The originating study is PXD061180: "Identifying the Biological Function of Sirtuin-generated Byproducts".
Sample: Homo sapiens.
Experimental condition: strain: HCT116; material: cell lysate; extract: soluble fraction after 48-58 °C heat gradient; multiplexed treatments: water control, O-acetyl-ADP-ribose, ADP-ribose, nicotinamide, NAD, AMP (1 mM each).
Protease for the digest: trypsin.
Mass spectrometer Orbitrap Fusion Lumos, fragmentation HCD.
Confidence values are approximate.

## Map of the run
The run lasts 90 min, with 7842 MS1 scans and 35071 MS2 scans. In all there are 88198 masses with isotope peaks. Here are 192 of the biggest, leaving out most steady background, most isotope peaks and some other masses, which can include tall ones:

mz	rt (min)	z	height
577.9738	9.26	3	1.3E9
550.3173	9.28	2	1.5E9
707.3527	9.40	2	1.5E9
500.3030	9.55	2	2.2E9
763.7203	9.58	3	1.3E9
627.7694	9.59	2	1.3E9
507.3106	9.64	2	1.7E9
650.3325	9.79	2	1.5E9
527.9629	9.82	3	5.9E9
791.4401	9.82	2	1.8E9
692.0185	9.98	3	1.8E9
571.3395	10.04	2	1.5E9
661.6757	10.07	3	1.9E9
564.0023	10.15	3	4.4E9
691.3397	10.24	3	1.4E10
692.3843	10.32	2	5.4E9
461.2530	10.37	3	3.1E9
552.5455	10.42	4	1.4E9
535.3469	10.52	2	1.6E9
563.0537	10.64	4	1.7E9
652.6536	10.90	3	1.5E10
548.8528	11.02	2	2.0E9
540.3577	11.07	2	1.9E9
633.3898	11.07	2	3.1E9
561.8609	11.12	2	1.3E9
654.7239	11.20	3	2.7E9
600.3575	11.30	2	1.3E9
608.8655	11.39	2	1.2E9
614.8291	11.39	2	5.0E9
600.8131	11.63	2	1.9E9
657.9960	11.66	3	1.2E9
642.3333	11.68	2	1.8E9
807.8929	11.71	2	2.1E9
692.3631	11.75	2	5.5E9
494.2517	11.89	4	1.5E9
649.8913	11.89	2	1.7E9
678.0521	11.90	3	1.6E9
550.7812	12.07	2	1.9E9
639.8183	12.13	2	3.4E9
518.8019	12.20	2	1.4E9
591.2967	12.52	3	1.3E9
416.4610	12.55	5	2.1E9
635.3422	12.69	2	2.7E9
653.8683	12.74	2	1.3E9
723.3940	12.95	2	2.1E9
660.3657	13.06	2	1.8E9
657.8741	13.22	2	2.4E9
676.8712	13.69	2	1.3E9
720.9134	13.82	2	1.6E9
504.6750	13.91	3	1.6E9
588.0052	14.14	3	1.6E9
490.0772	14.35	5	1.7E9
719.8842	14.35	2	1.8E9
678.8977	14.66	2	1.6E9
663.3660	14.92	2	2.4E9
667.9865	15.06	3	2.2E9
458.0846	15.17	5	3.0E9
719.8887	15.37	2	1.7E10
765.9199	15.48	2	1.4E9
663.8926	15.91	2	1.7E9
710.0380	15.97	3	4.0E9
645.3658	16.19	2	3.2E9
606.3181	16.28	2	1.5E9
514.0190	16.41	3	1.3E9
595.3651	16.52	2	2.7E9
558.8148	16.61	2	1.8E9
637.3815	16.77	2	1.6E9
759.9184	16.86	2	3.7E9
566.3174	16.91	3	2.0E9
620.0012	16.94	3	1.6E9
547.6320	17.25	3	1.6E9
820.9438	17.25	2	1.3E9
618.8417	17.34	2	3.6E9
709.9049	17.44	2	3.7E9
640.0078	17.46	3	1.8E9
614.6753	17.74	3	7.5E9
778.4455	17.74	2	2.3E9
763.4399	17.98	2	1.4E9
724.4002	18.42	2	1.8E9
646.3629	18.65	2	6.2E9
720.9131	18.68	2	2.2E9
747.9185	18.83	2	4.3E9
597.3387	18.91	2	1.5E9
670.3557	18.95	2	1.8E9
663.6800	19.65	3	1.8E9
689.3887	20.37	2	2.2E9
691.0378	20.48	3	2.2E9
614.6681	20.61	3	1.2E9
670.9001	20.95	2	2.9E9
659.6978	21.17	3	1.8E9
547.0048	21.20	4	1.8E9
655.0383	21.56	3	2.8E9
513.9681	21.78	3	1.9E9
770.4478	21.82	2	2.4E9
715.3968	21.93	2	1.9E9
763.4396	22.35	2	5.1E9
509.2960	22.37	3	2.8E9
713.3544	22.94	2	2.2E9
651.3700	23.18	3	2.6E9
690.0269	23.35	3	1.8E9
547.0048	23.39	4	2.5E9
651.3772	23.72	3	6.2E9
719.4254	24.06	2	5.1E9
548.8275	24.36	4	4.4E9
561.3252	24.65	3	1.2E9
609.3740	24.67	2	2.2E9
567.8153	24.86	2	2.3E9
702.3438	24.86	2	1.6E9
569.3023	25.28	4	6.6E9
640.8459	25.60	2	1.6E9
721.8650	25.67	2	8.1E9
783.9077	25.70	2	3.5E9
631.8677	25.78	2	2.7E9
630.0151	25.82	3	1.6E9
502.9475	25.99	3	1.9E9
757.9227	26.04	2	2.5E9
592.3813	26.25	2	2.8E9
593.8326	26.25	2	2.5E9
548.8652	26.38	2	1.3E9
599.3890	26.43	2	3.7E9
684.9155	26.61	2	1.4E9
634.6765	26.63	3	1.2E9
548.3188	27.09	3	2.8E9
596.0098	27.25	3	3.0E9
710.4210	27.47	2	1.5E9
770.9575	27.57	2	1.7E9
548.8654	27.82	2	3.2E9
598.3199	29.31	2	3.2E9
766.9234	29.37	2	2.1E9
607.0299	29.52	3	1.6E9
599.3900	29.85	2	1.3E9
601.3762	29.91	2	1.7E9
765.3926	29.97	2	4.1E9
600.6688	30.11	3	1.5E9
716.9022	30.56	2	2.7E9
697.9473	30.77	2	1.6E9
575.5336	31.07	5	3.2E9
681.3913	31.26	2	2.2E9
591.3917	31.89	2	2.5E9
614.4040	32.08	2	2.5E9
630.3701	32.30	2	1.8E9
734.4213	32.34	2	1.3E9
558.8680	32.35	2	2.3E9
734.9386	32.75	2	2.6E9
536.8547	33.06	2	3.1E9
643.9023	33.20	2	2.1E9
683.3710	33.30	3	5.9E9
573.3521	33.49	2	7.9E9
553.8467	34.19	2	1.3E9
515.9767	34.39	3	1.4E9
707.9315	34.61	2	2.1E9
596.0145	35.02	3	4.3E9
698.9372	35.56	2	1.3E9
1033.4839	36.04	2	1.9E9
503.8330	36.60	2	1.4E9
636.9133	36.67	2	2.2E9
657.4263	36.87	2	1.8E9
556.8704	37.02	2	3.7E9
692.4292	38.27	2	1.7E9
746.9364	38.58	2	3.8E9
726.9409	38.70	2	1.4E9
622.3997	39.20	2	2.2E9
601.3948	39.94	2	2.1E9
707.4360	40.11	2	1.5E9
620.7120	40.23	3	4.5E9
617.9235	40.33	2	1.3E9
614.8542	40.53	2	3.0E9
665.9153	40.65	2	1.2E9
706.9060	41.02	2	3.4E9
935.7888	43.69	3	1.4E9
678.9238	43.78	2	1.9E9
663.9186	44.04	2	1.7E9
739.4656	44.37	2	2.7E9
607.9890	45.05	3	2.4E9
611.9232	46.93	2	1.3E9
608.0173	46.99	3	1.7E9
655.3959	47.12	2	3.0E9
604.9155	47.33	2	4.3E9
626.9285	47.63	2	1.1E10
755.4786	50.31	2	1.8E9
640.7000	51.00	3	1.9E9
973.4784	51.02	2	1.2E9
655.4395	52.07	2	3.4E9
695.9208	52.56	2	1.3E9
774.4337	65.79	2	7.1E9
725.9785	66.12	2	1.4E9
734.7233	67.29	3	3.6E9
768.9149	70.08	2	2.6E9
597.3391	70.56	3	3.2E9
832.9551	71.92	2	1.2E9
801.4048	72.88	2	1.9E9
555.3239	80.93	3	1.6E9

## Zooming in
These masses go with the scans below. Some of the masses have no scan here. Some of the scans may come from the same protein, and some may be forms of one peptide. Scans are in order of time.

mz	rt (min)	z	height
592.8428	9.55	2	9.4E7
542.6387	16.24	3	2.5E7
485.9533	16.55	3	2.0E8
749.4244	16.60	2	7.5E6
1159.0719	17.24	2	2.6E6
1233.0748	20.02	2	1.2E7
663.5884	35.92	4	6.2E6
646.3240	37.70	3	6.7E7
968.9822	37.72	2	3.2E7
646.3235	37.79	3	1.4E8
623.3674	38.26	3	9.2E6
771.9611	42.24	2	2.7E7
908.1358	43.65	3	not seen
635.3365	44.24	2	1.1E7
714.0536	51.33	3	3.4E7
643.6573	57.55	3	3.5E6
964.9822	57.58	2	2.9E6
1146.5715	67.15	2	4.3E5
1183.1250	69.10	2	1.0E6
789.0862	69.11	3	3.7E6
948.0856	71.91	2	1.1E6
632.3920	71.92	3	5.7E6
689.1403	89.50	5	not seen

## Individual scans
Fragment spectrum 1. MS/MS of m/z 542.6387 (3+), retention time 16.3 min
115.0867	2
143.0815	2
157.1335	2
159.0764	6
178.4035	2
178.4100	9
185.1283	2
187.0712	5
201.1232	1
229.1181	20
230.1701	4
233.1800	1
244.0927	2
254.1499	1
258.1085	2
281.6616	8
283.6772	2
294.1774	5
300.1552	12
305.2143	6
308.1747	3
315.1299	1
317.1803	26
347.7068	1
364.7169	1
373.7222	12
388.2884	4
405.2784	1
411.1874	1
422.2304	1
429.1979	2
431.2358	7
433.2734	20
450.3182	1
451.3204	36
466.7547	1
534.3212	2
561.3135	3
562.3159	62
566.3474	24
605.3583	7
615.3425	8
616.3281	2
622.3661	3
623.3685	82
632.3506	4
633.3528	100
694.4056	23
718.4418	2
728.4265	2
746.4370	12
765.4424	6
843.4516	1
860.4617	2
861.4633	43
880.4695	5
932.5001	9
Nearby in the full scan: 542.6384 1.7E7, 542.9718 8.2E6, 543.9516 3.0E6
Potential peptides:
- (tmtpro)-QEALDAAGDK(tmtpro): high
Source protein: Thioredoxin (TXN, P10599)
Labelled peaks: 115.0867 [internal-AA-CO]; 143.0815 [internal-AA]; 157.1335 [internal-AL-CO]; 159.0764 [internal-DA-CO]; 185.1283 [internal-AL]; 187.0712 [internal-DA]; 201.1232 [internal-LD-CO]; 229.1181 [internal-LD]; 244.0927 [internal-AGD]; 258.1085 [internal-DAA]; 283.6772 [y2^2]; 300.1552 [internal-ALD]; 305.2143 [whole tag]; 315.1299 [internal-DAAG]; 347.7068 [y4^2]; 405.2784 [a1]; 429.1979 [internal-EALD]; 433.2734 [b1]; 451.3204 [y1]; 534.3212 [a2]; 562.3159 [b2]; 566.3474 [y2]; 605.3583 [a3]; 615.3425 [b3-H2O]; 616.3281 [b3-NH3]; 623.3685 [y3]; 633.3528 [b3]; 694.4056 [y4]; 718.4418 [a4]; 728.4265 [b4-H2O]; 746.4370 [b4]; 765.4424 [y5]; 843.4516 [b5-H2O]; 861.4633 [b5]; 880.4695 [y6]; 932.5001 [b6]

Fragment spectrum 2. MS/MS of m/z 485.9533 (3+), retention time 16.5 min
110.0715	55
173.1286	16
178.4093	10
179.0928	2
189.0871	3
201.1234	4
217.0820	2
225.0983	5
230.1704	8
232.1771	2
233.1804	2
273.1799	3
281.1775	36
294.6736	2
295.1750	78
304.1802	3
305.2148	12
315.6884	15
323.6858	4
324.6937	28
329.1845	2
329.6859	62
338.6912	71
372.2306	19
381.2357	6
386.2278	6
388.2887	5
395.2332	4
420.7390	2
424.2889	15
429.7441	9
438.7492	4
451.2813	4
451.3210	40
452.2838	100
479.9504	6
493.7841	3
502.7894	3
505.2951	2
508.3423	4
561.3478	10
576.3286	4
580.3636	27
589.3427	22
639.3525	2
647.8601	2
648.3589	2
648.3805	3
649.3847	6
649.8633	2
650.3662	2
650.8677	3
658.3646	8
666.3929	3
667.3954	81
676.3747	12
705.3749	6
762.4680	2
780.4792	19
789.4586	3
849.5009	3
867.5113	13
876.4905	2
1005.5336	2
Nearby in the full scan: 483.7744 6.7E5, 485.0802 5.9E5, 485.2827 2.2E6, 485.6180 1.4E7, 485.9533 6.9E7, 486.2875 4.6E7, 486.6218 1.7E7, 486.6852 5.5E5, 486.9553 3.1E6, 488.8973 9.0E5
Potential peptides:
- (tmtpro)-FHSLSEK(tmtpro): high
Source protein: Thioredoxin (TXN, P10599)
Labelled peaks: 110.0715 [imm(H)]; 173.1286 [internal-SL-CO]; 189.0871 [internal-SE-CO]; 201.1234 [internal-SL]; 217.0820 [internal-SE]; 225.0983 [internal-HS]; 295.1750 [b2^2]; 305.2148 [whole tag]; 329.6859 [b3-H2O^2]; 338.6912 [b3^2]; 386.2278 [b4-H2O^2]; 395.2332 [b4^2]; 424.2889 [a1]; 429.7441 [b5-H2O^2]; 438.7492 [b5^2]; 451.3210 [y1]; 452.2838 [b1]; 479.9504 [precursor-H2O^3]; 493.7841 [y6-H2O^2]; 502.7894 [y6^2]; 561.3478 [a2]; 580.3636 [y2]; 589.3427 [b2]; 648.3805 [a3]; 649.3847 [y3-H2O]; 650.3662 [y3-NH3]; 658.3646 [b3-H2O]; 667.3954 [y3]; 676.3747 [b3]; 762.4680 [y4-H2O]; 780.4792 [y4]; 789.4586 [b4]; 849.5009 [y5-H2O]; 867.5113 [y5]; 876.4905 [b5]; 1005.5336 [b6]

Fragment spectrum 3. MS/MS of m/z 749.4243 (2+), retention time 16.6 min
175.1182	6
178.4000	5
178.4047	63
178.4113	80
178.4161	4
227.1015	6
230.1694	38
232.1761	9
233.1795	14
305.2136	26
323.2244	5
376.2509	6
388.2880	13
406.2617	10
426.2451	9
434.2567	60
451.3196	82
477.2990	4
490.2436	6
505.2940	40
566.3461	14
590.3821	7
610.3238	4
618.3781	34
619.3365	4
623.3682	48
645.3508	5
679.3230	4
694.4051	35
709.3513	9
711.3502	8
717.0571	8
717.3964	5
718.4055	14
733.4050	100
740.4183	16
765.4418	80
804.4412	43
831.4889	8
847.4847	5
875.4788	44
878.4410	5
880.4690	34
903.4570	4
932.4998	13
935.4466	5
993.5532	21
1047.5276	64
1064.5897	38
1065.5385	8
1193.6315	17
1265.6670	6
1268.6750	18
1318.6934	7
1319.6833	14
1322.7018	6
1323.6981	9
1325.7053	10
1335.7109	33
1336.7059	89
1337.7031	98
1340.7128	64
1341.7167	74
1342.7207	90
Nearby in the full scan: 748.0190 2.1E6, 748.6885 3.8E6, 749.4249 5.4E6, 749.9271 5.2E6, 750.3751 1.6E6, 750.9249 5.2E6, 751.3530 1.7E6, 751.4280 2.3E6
Relative to scan 1, this peptide measures about 128.06 Da lighter. Recurring here: that scan's y1, y2, y3, y4, y5 and y6. Shifted by that mass: scan 1's b2 to 434.2567 (b1 here), b3 to 505.2940 (b2 here), b4 to 618.3781 (b3 here), b5 to 733.4050 (b4 here), b6 to 804.4412 (b5 here).
Potential peptides:
- (tmtpro)-EALDAAGDK(tmtpro): high
Source protein: Thioredoxin (TXN, P10599)
Labelled peaks: 305.2136 [whole tag]; 406.2617 [a1]; 434.2567 [b1]; 451.3196 [y1]; 477.2990 [a2]; 505.2940 [b2]; 566.3461 [y2]; 590.3821 [a3]; 618.3781 [b3]; 623.3682 [y3]; 694.4051 [y4]; 733.4050 [b4]; 740.4183 [precursor-H2O^2]; 765.4418 [y5]; 804.4412 [b5]; 847.4847 [a6]; 875.4788 [b6]; 880.4690 [y6]; 932.4998 [b7]; 993.5532 [y7]; 1047.5276 [b8]; 1064.5897 [y8]

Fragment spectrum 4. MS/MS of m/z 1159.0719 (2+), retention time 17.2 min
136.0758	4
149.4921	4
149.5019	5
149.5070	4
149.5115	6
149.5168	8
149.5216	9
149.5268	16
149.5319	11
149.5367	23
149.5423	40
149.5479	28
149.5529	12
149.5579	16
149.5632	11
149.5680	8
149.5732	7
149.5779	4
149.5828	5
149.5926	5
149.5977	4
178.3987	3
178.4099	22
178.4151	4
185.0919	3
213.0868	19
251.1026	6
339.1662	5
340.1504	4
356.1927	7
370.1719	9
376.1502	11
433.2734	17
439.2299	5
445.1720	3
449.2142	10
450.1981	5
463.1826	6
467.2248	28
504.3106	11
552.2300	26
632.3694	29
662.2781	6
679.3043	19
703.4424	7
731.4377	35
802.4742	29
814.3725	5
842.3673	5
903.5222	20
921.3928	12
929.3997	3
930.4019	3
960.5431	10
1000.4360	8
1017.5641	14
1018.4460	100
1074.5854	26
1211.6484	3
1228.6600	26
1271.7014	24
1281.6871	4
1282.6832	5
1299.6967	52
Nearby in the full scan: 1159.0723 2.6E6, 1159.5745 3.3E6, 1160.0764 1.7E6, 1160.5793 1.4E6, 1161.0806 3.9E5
Potential peptides:
- (tmtpro)-QAQVATGGGPGAPPGSQPDYSA: high
Source protein: Far upstream element-binding protein 2 (KHSRP, Q92945)
Labelled peaks: 136.0758 [imm(Y)]; 185.0919 [internal-PD-CO]; 213.0868 [internal-PD]; 251.1026 [internal-YS]; 339.1662 [internal-PPGS]; 340.1504 [y3]; 370.1719 [internal-PGSQ]; 376.1502 [internal-PDY]; 433.2734 [b1]; 463.1826 [internal-PDYS]; 467.2248 [internal-PPGSQ]; 504.3106 [b2]; 552.2300 [y5]; 632.3694 [b3]; 662.2781 [y6-H2O]; 703.4424 [a4]; 731.4377 [b4]; 802.4742 [b5]; 903.5222 [b6]; 921.3928 [y9]; 960.5431 [b7]; 1000.4360 [y10-H2O]; 1017.5641 [b8]; 1018.4460 [y10]; 1074.5854 [b9]; 1228.6600 [b11]; 1271.7014 [a12]; 1281.6871 [b12-H2O]; 1282.6832 [b12-H2O 13C]; 1299.6967 [b12]

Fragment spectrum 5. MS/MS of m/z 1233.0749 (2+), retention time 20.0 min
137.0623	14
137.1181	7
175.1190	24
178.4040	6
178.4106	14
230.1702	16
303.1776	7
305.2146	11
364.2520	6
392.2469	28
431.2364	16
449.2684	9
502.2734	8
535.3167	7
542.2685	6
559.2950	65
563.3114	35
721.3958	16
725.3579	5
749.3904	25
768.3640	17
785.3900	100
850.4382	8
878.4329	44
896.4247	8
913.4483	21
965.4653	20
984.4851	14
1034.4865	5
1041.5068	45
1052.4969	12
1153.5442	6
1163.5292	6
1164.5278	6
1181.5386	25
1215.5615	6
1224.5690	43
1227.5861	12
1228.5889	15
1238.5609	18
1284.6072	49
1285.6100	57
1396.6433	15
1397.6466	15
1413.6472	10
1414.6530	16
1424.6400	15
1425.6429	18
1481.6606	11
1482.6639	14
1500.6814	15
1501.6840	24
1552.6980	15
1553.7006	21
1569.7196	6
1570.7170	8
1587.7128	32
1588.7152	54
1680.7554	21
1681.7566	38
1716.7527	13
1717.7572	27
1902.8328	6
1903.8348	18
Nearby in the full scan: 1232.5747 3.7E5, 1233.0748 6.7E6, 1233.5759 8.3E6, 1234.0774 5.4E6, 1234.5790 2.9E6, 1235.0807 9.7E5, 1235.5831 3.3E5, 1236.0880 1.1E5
Potential peptides:
- (tmtpro)-SGNWESSEGWGAQPEGAGAQR: high
Source protein: Sorting nexin-9 (SNX9, Q9Y5X1)
Labelled peaks: 175.1190 [y1]; 303.1776 [y2]; 305.2146 [whole tag]; 364.2520 [a1]; 392.2469 [b1]; 431.2364 [y4]; 449.2684 [b2]; 502.2734 [y5]; 535.3167 [a3]; 542.2685 [y6-NH3]; 559.2950 [y6]; 563.3114 [b3]; 721.3958 [a4]; 749.3904 [b4]; 768.3640 [y8-NH3]; 785.3900 [y8]; 850.4382 [a5]; 878.4329 [b5]; 896.4247 [y9-NH3]; 913.4483 [y9]; 965.4653 [b6]; 984.4851 [y10]; 1034.4865 [b7-H2O]; 1041.5068 [y11]; 1052.4969 [b7]; 1153.5442 [a8]; 1163.5292 [b8-H2O]; 1164.5278 [b8-H2O 13C]; 1181.5386 [b8]; 1224.5690 [precursor-NH3^2]; 1227.5861 [y12]; 1228.5889 [y12 13C]; 1238.5609 [b9]; 1284.6072 [y13]; 1285.6100 [y13 13C]; 1396.6433 [a10]; 1397.6466 [a10 13C]; 1413.6472 [y14]; 1414.6530 [y14 13C]; 1424.6400 [b10]; 1425.6429 [b10 13C]; 1481.6606 [b11]; 1482.6639 [y15-H2O]; 1500.6814 [y15]; 1501.6840 [y15 13C]; 1552.6980 [b12]; 1553.7006 [b12 13C]; 1587.7128 [y16]; 1588.7152 [y16 13C]; 1680.7554 [b13]; 1681.7566 [b13 13C]; 1716.7527 [y17]; 1902.8328 [y18]

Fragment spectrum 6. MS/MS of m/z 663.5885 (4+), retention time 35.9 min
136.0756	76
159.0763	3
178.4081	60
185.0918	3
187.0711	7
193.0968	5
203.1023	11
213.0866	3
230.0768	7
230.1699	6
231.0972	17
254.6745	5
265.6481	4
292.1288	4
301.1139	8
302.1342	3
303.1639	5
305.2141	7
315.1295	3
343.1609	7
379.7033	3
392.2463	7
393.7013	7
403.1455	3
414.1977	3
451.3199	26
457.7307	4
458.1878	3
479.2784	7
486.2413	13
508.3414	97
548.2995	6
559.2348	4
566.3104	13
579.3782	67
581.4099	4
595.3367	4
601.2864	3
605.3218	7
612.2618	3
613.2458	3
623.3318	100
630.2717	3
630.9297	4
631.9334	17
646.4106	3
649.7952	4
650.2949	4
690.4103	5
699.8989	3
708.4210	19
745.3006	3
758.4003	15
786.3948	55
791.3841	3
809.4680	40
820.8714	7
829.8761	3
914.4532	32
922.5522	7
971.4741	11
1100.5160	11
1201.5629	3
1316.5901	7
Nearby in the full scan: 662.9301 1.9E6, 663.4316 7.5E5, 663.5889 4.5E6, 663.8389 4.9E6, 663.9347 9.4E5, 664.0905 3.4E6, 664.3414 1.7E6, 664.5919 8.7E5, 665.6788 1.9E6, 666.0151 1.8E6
Potential peptides:
- (tmtpro)-SSSGYQGETDLNDAITEAGK(tmtpro): high
Source protein: Sorting nexin-9 (SNX9, Q9Y5X1)
Labelled peaks: 136.0756 [imm(Y)]; 159.0763 [internal-GE-CO]; 187.0711 [internal-GE]; 203.1023 [internal-ET-CO]; 213.0866 [internal-ET-H2O]; 230.0768 [internal-ND]; 231.0972 [internal-ET]; 254.6745 [y2^2]; 292.1288 [internal-YQ]; 301.1139 [internal-NDA]; 302.1342 [internal-TEA]; 305.2141 [whole tag]; 315.1295 [internal-QGE]; 343.1609 [internal-DLN]; 392.2463 [b1]; 403.1455 [internal-GETD]; 414.1977 [internal-LNDA]; 451.3199 [y1]; 458.1878 [internal-DLND]; 479.2784 [b2]; 508.3414 [y2]; 548.2995 [b3-H2O]; 566.3104 [b3]; 579.3782 [y3]; 595.3367 [a4]; 605.3218 [b4-H2O]; 623.3318 [b4]; 690.4103 [y4-H2O]; 708.4210 [y4]; 758.4003 [a5]; 786.3948 [b5]; 809.4680 [y5]; 914.4532 [b6]; 922.5522 [y6]; 971.4741 [b7]; 1100.5160 [b8]; 1201.5629 [b9]; 1316.5901 [b10]

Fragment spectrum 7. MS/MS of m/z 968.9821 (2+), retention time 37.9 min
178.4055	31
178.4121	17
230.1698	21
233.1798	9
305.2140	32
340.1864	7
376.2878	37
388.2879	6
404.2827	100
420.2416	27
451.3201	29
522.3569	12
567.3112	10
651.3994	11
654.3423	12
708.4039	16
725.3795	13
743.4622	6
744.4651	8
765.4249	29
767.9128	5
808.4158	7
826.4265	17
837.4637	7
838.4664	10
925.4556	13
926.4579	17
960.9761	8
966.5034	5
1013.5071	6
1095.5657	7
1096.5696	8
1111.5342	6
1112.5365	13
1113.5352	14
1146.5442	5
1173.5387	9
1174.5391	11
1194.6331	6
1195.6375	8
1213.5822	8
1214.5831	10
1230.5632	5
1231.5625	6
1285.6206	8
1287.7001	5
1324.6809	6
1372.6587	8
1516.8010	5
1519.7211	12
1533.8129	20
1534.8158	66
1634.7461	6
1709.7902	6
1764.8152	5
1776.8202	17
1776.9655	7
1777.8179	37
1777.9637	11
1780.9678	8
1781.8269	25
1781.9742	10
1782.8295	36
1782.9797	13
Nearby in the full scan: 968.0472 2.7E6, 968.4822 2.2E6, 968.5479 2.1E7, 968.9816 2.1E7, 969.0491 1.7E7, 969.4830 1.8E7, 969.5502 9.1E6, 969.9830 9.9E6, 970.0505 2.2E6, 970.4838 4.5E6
Potential peptides:
- (tmtpro)-DFSATWC(cam)GPC(cam)K(tmtpro): high
Source protein: Thioredoxin (TXN, P10599)
Labelled peaks: 305.2140 [whole tag]; 420.2416 [b1]; 451.3201 [y1]; 567.3112 [b2]; 654.3423 [b3]; 708.4039 [y3]; 725.3795 [b4]; 765.4249 [y4]; 808.4158 [b5-H2O]; 826.4265 [b5]; 925.4556 [y5]; 1111.5342 [y6]

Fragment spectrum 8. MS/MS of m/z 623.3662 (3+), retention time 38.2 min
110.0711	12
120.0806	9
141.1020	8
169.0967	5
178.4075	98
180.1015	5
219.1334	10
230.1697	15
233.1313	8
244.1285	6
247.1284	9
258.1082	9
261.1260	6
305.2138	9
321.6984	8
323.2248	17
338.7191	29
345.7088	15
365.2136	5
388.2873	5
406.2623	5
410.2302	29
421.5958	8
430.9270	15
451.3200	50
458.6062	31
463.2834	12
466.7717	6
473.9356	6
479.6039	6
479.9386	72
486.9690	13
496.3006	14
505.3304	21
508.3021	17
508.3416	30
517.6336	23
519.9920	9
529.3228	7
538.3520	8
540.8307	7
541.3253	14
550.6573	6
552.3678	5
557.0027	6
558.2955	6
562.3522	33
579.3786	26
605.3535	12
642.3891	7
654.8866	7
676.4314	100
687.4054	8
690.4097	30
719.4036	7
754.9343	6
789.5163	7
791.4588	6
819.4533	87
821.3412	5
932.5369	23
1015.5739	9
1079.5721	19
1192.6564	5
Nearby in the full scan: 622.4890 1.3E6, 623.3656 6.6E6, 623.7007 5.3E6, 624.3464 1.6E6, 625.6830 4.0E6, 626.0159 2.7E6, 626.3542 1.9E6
Potential peptides:
- (tmtpro)-GTVQEIM(ox)IPAGK(tmtpro): high
Source protein: Far upstream element-binding protein 2 (KHSRP, Q92945)
Labelled peaks: 141.1020 [internal-PA-CO]; 169.0967 [internal-PA]; 233.1313 [internal-IM(ox)-CO]; 258.1082 [internal-QE]; 261.1260 [internal-IM(ox)]; 305.2138 [whole tag]; 338.7191 [y4^2]; 451.3200 [y1]; 463.2834 [b2]; 508.3416 [y2]; 562.3522 [b3]; 579.3786 [y3]; 676.4314 [y4]; 690.4097 [b4]; 789.5163 [y5]; 791.4588 [a5]; 819.4533 [b5]; 932.5369 [b6]; 1015.5739 [b7-CH4SO]; 1079.5721 [b7]; 1192.6564 [b8]

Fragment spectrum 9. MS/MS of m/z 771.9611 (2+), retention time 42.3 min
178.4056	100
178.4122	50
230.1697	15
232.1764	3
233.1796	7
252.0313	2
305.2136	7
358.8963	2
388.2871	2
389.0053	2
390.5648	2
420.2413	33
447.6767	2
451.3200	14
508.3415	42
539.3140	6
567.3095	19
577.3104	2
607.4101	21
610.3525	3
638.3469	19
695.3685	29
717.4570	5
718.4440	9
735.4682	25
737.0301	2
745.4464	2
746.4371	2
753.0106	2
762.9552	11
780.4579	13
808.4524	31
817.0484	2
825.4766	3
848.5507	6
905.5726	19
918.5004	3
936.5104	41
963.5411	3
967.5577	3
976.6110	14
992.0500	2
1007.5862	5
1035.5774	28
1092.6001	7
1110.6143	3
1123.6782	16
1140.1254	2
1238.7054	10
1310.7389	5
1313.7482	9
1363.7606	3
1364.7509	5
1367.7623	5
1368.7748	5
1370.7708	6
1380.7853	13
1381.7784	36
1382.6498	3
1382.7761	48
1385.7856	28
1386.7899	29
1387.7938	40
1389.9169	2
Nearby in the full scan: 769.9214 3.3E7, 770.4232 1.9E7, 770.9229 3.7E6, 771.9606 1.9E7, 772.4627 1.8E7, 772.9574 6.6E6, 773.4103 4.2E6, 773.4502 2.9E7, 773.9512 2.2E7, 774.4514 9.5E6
Potential peptides:
- (tmtpro)-DFAGIQVGK(tmtpro): high
Source protein: Specifically androgen-regulated gene protein (SARG, Q9BW04)
Labelled peaks: 305.2136 [whole tag]; 420.2413 [b1]; 451.3200 [y1]; 508.3415 [y2]; 539.3140 [a2]; 567.3095 [b2]; 607.4101 [y3]; 610.3525 [a3]; 638.3469 [b3]; 695.3685 [b4]; 717.4570 [y4-H2O]; 718.4440 [y4-NH3]; 735.4682 [y4]; 762.9552 [precursor-H2O^2]; 780.4579 [a5]; 808.4524 [b5]; 848.5507 [y5]; 905.5726 [y6]; 918.5004 [b6-H2O]; 936.5104 [b6]; 976.6110 [y7]; 1007.5862 [a7]; 1035.5774 [b7]; 1092.6001 [b8]; 1123.6782 [y8]

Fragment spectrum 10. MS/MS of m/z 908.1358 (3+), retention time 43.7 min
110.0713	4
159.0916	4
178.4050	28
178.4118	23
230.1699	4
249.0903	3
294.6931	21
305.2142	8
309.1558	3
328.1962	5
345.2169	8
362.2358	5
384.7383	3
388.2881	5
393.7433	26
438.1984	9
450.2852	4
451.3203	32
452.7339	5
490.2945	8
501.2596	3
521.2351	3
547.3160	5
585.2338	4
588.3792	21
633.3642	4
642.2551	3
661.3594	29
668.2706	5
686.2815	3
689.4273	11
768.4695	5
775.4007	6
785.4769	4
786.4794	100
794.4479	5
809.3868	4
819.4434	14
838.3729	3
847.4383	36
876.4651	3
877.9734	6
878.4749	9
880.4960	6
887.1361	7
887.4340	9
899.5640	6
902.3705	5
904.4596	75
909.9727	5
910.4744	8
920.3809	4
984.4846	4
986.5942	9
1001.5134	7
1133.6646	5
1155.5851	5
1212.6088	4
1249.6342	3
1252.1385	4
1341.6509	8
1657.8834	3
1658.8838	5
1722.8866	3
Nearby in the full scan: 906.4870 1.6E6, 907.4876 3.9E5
Potential peptides:
- (tmtpro)-GQGNWGPPGGEM(ox)TFSIPTHK(tmtpro): high
Source protein: Far upstream element-binding protein 2 (KHSRP, Q92945)
Labelled peaks: 110.0713 [imm(H)]; 159.0916 [imm(W)]; 249.0903 [internal-M(ox)T]; 294.6931 [y2^2]; 305.2142 [whole tag]; 309.1558 [internal-GPPG]; 345.2169 [y3^2]; 362.2358 [b1]; 384.7383 [y4-H2O^2]; 393.7433 [y4^2]; 438.1984 [internal-PPGGE]; 450.2852 [y5^2]; 451.3203 [y1]; 490.2945 [b2]; 547.3160 [b3]; 585.2338 [internal-PPGGEM(ox)]; 588.3792 [y2]; 633.3642 [a4]; 661.3594 [b4]; 689.4273 [y3]; 768.4695 [y4-H2O]; 775.4007 [y11-H2O^2]; 786.4794 [y4]; 819.4434 [a5]; 847.4383 [b5]; 876.4651 [a6]; 877.9734 [y14-CH4SO^2]; 878.4749 [y14-CH4SO^2 13C]; 887.4340 [b6-NH3]; 899.5640 [y5]; 904.4596 [b6]; 909.9727 [y14^2]; 910.4744 [y14^2 13C]; 984.4846 [b7-NH3]; 986.5942 [y6]; 1001.5134 [b7]; 1133.6646 [y7]; 1155.5851 [b9]; 1212.6088 [b10]; 1341.6509 [b11]; 1657.8834 [y13-CH4SO]; 1658.8838 [y13-CH4SO 13C]

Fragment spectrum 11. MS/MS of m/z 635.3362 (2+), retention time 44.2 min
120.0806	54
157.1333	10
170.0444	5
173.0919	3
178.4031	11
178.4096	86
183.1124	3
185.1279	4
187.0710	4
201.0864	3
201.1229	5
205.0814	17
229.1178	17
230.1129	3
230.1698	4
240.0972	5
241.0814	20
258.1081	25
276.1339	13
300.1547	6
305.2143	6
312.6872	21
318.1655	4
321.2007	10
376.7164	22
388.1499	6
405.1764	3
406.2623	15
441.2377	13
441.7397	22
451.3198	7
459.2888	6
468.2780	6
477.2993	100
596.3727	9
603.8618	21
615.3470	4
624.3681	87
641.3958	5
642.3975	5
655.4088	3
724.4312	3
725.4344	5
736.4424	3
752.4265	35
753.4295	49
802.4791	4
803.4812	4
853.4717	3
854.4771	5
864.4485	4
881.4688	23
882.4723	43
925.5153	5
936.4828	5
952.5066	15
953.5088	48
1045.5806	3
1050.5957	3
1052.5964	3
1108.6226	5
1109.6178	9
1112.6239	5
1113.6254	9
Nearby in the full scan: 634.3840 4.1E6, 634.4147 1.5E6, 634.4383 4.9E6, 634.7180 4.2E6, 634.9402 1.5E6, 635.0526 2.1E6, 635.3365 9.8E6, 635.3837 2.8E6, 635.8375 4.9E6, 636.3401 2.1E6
Potential peptides:
- (tmtpro)-TAFQEALDA: high
Source protein: Thioredoxin (TXN, P10599)
Labelled peaks: 120.0806 [imm(F)]; 187.0710 [y2-H2O]; 205.0814 [y2]; 300.1547 [y3-H2O]; 305.2143 [whole tag]; 318.1655 [y3]; 405.1764 [internal-FQE]; 406.2623 [b1]; 459.2888 [b2-H2O]; 477.2993 [b2]; 596.3727 [a3]; 624.3681 [b3]; 724.4312 [a4]; 752.4265 [b4]; 853.4717 [a5]; 864.4485 [b5-NH3]; 881.4688 [b5]; 952.5066 [b6]

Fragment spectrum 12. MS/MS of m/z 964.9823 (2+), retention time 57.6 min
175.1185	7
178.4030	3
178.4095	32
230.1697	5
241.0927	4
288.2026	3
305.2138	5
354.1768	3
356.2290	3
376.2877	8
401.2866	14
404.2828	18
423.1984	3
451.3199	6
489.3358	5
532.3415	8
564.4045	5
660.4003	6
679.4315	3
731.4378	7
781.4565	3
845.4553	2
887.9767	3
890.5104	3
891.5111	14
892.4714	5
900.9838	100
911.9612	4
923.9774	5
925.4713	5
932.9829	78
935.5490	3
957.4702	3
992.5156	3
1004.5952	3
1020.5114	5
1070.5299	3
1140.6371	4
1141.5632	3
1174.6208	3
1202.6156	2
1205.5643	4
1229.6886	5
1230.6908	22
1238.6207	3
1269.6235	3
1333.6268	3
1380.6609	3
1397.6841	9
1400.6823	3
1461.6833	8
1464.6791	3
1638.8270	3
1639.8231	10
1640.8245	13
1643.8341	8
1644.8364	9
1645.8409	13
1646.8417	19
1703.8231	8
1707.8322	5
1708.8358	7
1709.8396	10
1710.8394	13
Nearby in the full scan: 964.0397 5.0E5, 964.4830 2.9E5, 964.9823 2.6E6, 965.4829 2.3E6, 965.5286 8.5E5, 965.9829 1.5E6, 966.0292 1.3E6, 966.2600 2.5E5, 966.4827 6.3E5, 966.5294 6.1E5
Potential peptides:
- (tmtpro)-VQQAC(cam)EM(ox)VM(ox)DILR: fairly high
Source protein: Far upstream element-binding protein 2 (KHSRP, Q92945)
Labelled peaks: 175.1185 [y1]; 288.2026 [y2]; 305.2138 [whole tag]; 376.2877 [a1]; 401.2866 [y3]; 404.2828 [b1]; 532.3415 [b2]; 660.4003 [b3]; 731.4378 [b4]; 845.4553 [y7-CH4SO]; 932.9829 [precursor-CH4SO^2]; 992.5156 [a6]; 1020.5114 [b6]; 1202.6156 [b8-CH4SO]; 1205.5643 [y10-CH4SO]; 1333.6268 [y11-CH4SO]; 1461.6833 [y12-CH4SO]; 1464.6791 [b10-CH4SO]

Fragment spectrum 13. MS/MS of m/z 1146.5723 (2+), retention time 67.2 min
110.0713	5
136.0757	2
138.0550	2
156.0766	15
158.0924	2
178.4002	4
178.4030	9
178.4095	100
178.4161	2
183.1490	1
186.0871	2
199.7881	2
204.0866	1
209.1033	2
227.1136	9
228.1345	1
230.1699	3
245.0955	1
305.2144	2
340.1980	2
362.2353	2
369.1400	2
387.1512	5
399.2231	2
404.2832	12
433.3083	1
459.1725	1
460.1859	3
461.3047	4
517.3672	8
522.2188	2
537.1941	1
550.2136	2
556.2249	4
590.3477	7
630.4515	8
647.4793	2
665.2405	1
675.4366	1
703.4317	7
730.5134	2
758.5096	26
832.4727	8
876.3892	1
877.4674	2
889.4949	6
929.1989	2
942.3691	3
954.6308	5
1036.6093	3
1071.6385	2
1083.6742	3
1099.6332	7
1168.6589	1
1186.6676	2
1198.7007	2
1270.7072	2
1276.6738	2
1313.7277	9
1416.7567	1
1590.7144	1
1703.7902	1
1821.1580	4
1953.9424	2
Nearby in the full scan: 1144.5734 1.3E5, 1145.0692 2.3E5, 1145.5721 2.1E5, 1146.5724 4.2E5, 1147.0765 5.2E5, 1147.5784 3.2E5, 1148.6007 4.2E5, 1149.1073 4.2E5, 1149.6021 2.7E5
Potential peptides: no confident match

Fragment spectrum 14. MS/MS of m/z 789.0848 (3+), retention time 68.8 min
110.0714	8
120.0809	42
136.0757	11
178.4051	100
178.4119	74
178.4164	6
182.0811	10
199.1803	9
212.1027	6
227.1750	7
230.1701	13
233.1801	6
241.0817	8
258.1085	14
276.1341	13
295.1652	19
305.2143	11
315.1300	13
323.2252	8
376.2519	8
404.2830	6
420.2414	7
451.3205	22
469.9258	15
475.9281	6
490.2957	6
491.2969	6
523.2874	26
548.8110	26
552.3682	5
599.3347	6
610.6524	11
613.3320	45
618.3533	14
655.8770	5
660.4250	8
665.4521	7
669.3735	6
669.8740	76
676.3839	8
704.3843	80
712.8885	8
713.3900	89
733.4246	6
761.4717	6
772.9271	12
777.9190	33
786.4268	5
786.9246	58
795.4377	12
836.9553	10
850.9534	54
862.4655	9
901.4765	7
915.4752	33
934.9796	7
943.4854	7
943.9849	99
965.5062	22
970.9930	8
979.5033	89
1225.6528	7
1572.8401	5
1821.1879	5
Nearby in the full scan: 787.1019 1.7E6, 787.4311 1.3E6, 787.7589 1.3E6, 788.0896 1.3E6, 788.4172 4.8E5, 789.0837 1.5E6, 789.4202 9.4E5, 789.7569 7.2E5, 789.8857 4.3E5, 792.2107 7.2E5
Potential peptides:
- (tmtpro)-DK(tmtpro)EDELSFQEGAIIY: high
Source protein: Abl interactor 2 (ABI2, Q9NYB9)
Labelled peaks: 120.0809 [imm(F)]; 136.0757 [imm(Y)]; 182.0811 [y1]; 199.1803 [internal-II-CO]; 227.1750 [internal-II]; 258.1085 [internal-QE]; 276.1341 [internal-FQ]; 295.1652 [y2]; 305.2143 [whole tag]; 315.1300 [internal-QEG]; 420.2414 [b1]; 491.2969 [b3^2]; 548.8110 [b4^2]; 613.3320 [b5^2]; 669.8740 [b6^2]; 704.3843 [b7-H2O^2]; 713.3900 [b7^2]; 777.9190 [b8-H2O^2]; 786.9246 [b8^2]; 850.9534 [b9^2]; 915.4752 [b10^2]; 934.9796 [b11-H2O^2]; 943.9849 [b11^2]; 970.9930 [b12-NH3^2]; 979.5033 [b12^2]; 1225.6528 [b5]; 1572.8401 [b8]

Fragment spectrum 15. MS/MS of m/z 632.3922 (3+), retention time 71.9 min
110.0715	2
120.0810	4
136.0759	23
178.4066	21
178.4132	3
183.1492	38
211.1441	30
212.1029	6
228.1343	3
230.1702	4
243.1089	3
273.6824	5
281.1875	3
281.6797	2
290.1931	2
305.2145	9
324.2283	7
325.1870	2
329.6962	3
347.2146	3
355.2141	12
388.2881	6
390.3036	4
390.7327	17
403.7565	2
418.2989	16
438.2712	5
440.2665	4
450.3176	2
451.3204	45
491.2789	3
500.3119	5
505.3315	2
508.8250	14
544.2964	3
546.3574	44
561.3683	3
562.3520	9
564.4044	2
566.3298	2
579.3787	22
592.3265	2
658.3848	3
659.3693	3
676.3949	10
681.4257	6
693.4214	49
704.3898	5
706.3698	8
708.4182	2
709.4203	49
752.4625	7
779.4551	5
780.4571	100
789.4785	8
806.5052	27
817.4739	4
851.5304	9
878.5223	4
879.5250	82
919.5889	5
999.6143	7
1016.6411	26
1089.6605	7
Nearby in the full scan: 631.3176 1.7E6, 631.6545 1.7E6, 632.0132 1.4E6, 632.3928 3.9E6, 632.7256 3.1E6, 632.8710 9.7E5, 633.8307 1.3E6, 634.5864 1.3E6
Potential peptides:
- (tmtpro)-LQYAVPIINQK(tmtpro): high
Source protein: Kinesin-like protein KIF13B (KIF13B, Q9NQT8)
Labelled peaks: 136.0759 [imm(Y)]; 183.1492 [internal-PI-CO]; 211.1441 [internal-PI]; 228.1343 [internal-IN]; 243.1089 [internal-NQ]; 281.6797 [y2-NH3^2]; 290.1931 [y2^2]; 305.2145 [whole tag]; 324.2283 [internal-PII]; 347.2146 [y3^2]; 390.3036 [a1]; 403.7565 [y4^2]; 418.2989 [b1]; 438.2712 [internal-PIIN]; 451.3204 [y1]; 500.3119 [y6-NH3^2]; 508.8250 [y6^2]; 546.3574 [b2]; 561.3683 [y2-H2O]; 562.3520 [y2-NH3]; 566.3298 [internal-PIINQ]; 579.3787 [y2]; 676.3949 [y3-NH3]; 681.4257 [a3]; 693.4214 [y3]; 709.4203 [b3]; 752.4625 [a4]; 780.4571 [b4]; 789.4785 [y4-NH3]; 806.5052 [y4]; 851.5304 [a5]; 879.5250 [b5]; 919.5889 [y5]; 999.6143 [y6-NH3]; 1016.6411 [y6]; 1089.6605 [b7]

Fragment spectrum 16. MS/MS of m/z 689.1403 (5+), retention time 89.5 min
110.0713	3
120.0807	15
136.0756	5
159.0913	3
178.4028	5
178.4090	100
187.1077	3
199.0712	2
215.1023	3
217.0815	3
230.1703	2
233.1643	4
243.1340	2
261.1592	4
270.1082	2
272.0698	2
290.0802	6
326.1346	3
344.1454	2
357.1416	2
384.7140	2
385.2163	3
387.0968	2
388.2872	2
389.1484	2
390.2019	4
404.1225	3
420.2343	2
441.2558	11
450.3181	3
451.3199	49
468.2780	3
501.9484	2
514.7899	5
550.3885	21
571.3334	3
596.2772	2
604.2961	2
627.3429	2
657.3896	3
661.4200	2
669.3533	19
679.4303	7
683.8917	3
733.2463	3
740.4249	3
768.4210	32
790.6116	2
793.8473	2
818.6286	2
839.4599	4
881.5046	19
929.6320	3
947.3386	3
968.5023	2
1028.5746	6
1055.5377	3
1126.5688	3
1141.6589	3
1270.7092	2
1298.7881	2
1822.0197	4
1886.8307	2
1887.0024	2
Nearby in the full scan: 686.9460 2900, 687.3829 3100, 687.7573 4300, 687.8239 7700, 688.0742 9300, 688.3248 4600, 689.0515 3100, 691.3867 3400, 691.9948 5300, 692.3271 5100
Potential peptides:
- (tmtpro)-YSNVIFLEVDVDDC(cam)QDVASEC(cam)EVK(tmtpro): high
Source protein: Thioredoxin (TXN, P10599)
Labelled peaks: 120.0807 [imm(F)]; 136.0756 [imm(Y)]; 187.1077 [internal-VD-CO]; 199.0712 [internal-SE-H2O]; 215.1023 [internal-VD]; 217.0815 [internal-SE]; 233.1643 [internal-IF-CO]; 243.1340 [internal-LE]; 261.1592 [internal-IF]; 272.0698 [internal-EC(cam)-H2O]; 290.0802 [internal-EC(cam)]; 326.1346 [internal-EVD-H2O]; 344.1454 [internal-EVD]; 389.1484 [internal-C(cam)EV]; 390.2019 [internal-FLE]; 404.1225 [internal-DC(cam)Q]; 420.2343 [y4^2]; 451.3199 [y1]; 468.2780 [b1]; 550.3885 [y2]; 661.4200 [y3-H2O]; 669.3533 [b3]; 679.4303 [y3]; 740.4249 [a4]; 768.4210 [b4]; 839.4599 [y4]; 881.5046 [b5]; 968.5023 [y5]; 1028.5746 [b6]; 1055.5377 [y6]; 1126.5688 [y7]; 1141.6589 [b7]; 1270.7092 [b8]

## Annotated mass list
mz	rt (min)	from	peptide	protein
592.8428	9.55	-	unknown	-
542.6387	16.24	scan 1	(tmtpro)-QEALDAAGDK(tmtpro)	TXN
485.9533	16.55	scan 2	(tmtpro)-FHSLSEK(tmtpro)	TXN
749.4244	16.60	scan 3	(tmtpro)-EALDAAGDK(tmtpro)	TXN
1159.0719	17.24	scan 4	(tmtpro)-QAQVATGGGPGAPPGSQPDYSA	KHSRP
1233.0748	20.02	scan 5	(tmtpro)-SGNWESSEGWGAQPEGAGAQR	SNX9
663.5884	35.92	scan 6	(tmtpro)-SSSGYQGETDLNDAITEAGK(tmtpro)	SNX9
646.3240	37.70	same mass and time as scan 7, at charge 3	(tmtpro)-DFSATWC(cam)GPC(cam)K(tmtpro)	TXN
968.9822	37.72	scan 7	(tmtpro)-DFSATWC(cam)GPC(cam)K(tmtpro)	TXN
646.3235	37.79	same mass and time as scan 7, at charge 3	(tmtpro)-DFSATWC(cam)GPC(cam)K(tmtpro)	TXN
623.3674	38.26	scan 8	(tmtpro)-GTVQEIM(ox)IPAGK(tmtpro)	KHSRP
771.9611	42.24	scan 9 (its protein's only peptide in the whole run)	(tmtpro)-DFAGIQVGK(tmtpro)	SARG (rests on one peptide)
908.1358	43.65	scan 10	(tmtpro)-GQGNWGPPGGEM(ox)TFSIPTHK(tmtpro)	KHSRP
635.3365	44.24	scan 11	(tmtpro)-TAFQEALDA	TXN
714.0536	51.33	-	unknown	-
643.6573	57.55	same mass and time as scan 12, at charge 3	(tmtpro)-VQQAC(cam)EM(ox)VM(ox)DILR	KHSRP
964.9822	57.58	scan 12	(tmtpro)-VQQAC(cam)EM(ox)VM(ox)DILR	KHSRP
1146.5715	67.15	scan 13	unknown	-
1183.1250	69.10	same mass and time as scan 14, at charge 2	(tmtpro)-DK(tmtpro)EDELSFQEGAIIY	ABI2
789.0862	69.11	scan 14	(tmtpro)-DK(tmtpro)EDELSFQEGAIIY	ABI2
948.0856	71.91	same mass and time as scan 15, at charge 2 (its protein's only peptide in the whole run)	(tmtpro)-LQYAVPIINQK(tmtpro)	KIF13B (rests on one peptide)
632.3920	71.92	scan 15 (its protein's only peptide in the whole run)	(tmtpro)-LQYAVPIINQK(tmtpro)	KIF13B (rests on one peptide)
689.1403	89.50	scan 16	(tmtpro)-YSNVIFLEVDVDDC(cam)QDVASEC(cam)EVK(tmtpro)	TXN

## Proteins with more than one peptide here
- Scans 1, 2, 3, 7, 11 and 16: 6 peptides of Thioredoxin (TXN, P10599). These scans cover residues 9-21, 26-36 and 42-72 of its 105 residues.
- Scans 4, 8, 10 and 12: 4 peptides of Far upstream element-binding protein 2 (KHSRP, Q92945). These scans cover residues 233-244, 292-304, 416-435 and 655-676 of its 711 residues.
- Scans 5 and 6: 2 peptides of Sorting nexin-9 (SNX9, Q9Y5X1). These scans cover residues 116-136 and 450-469 of its 595 residues.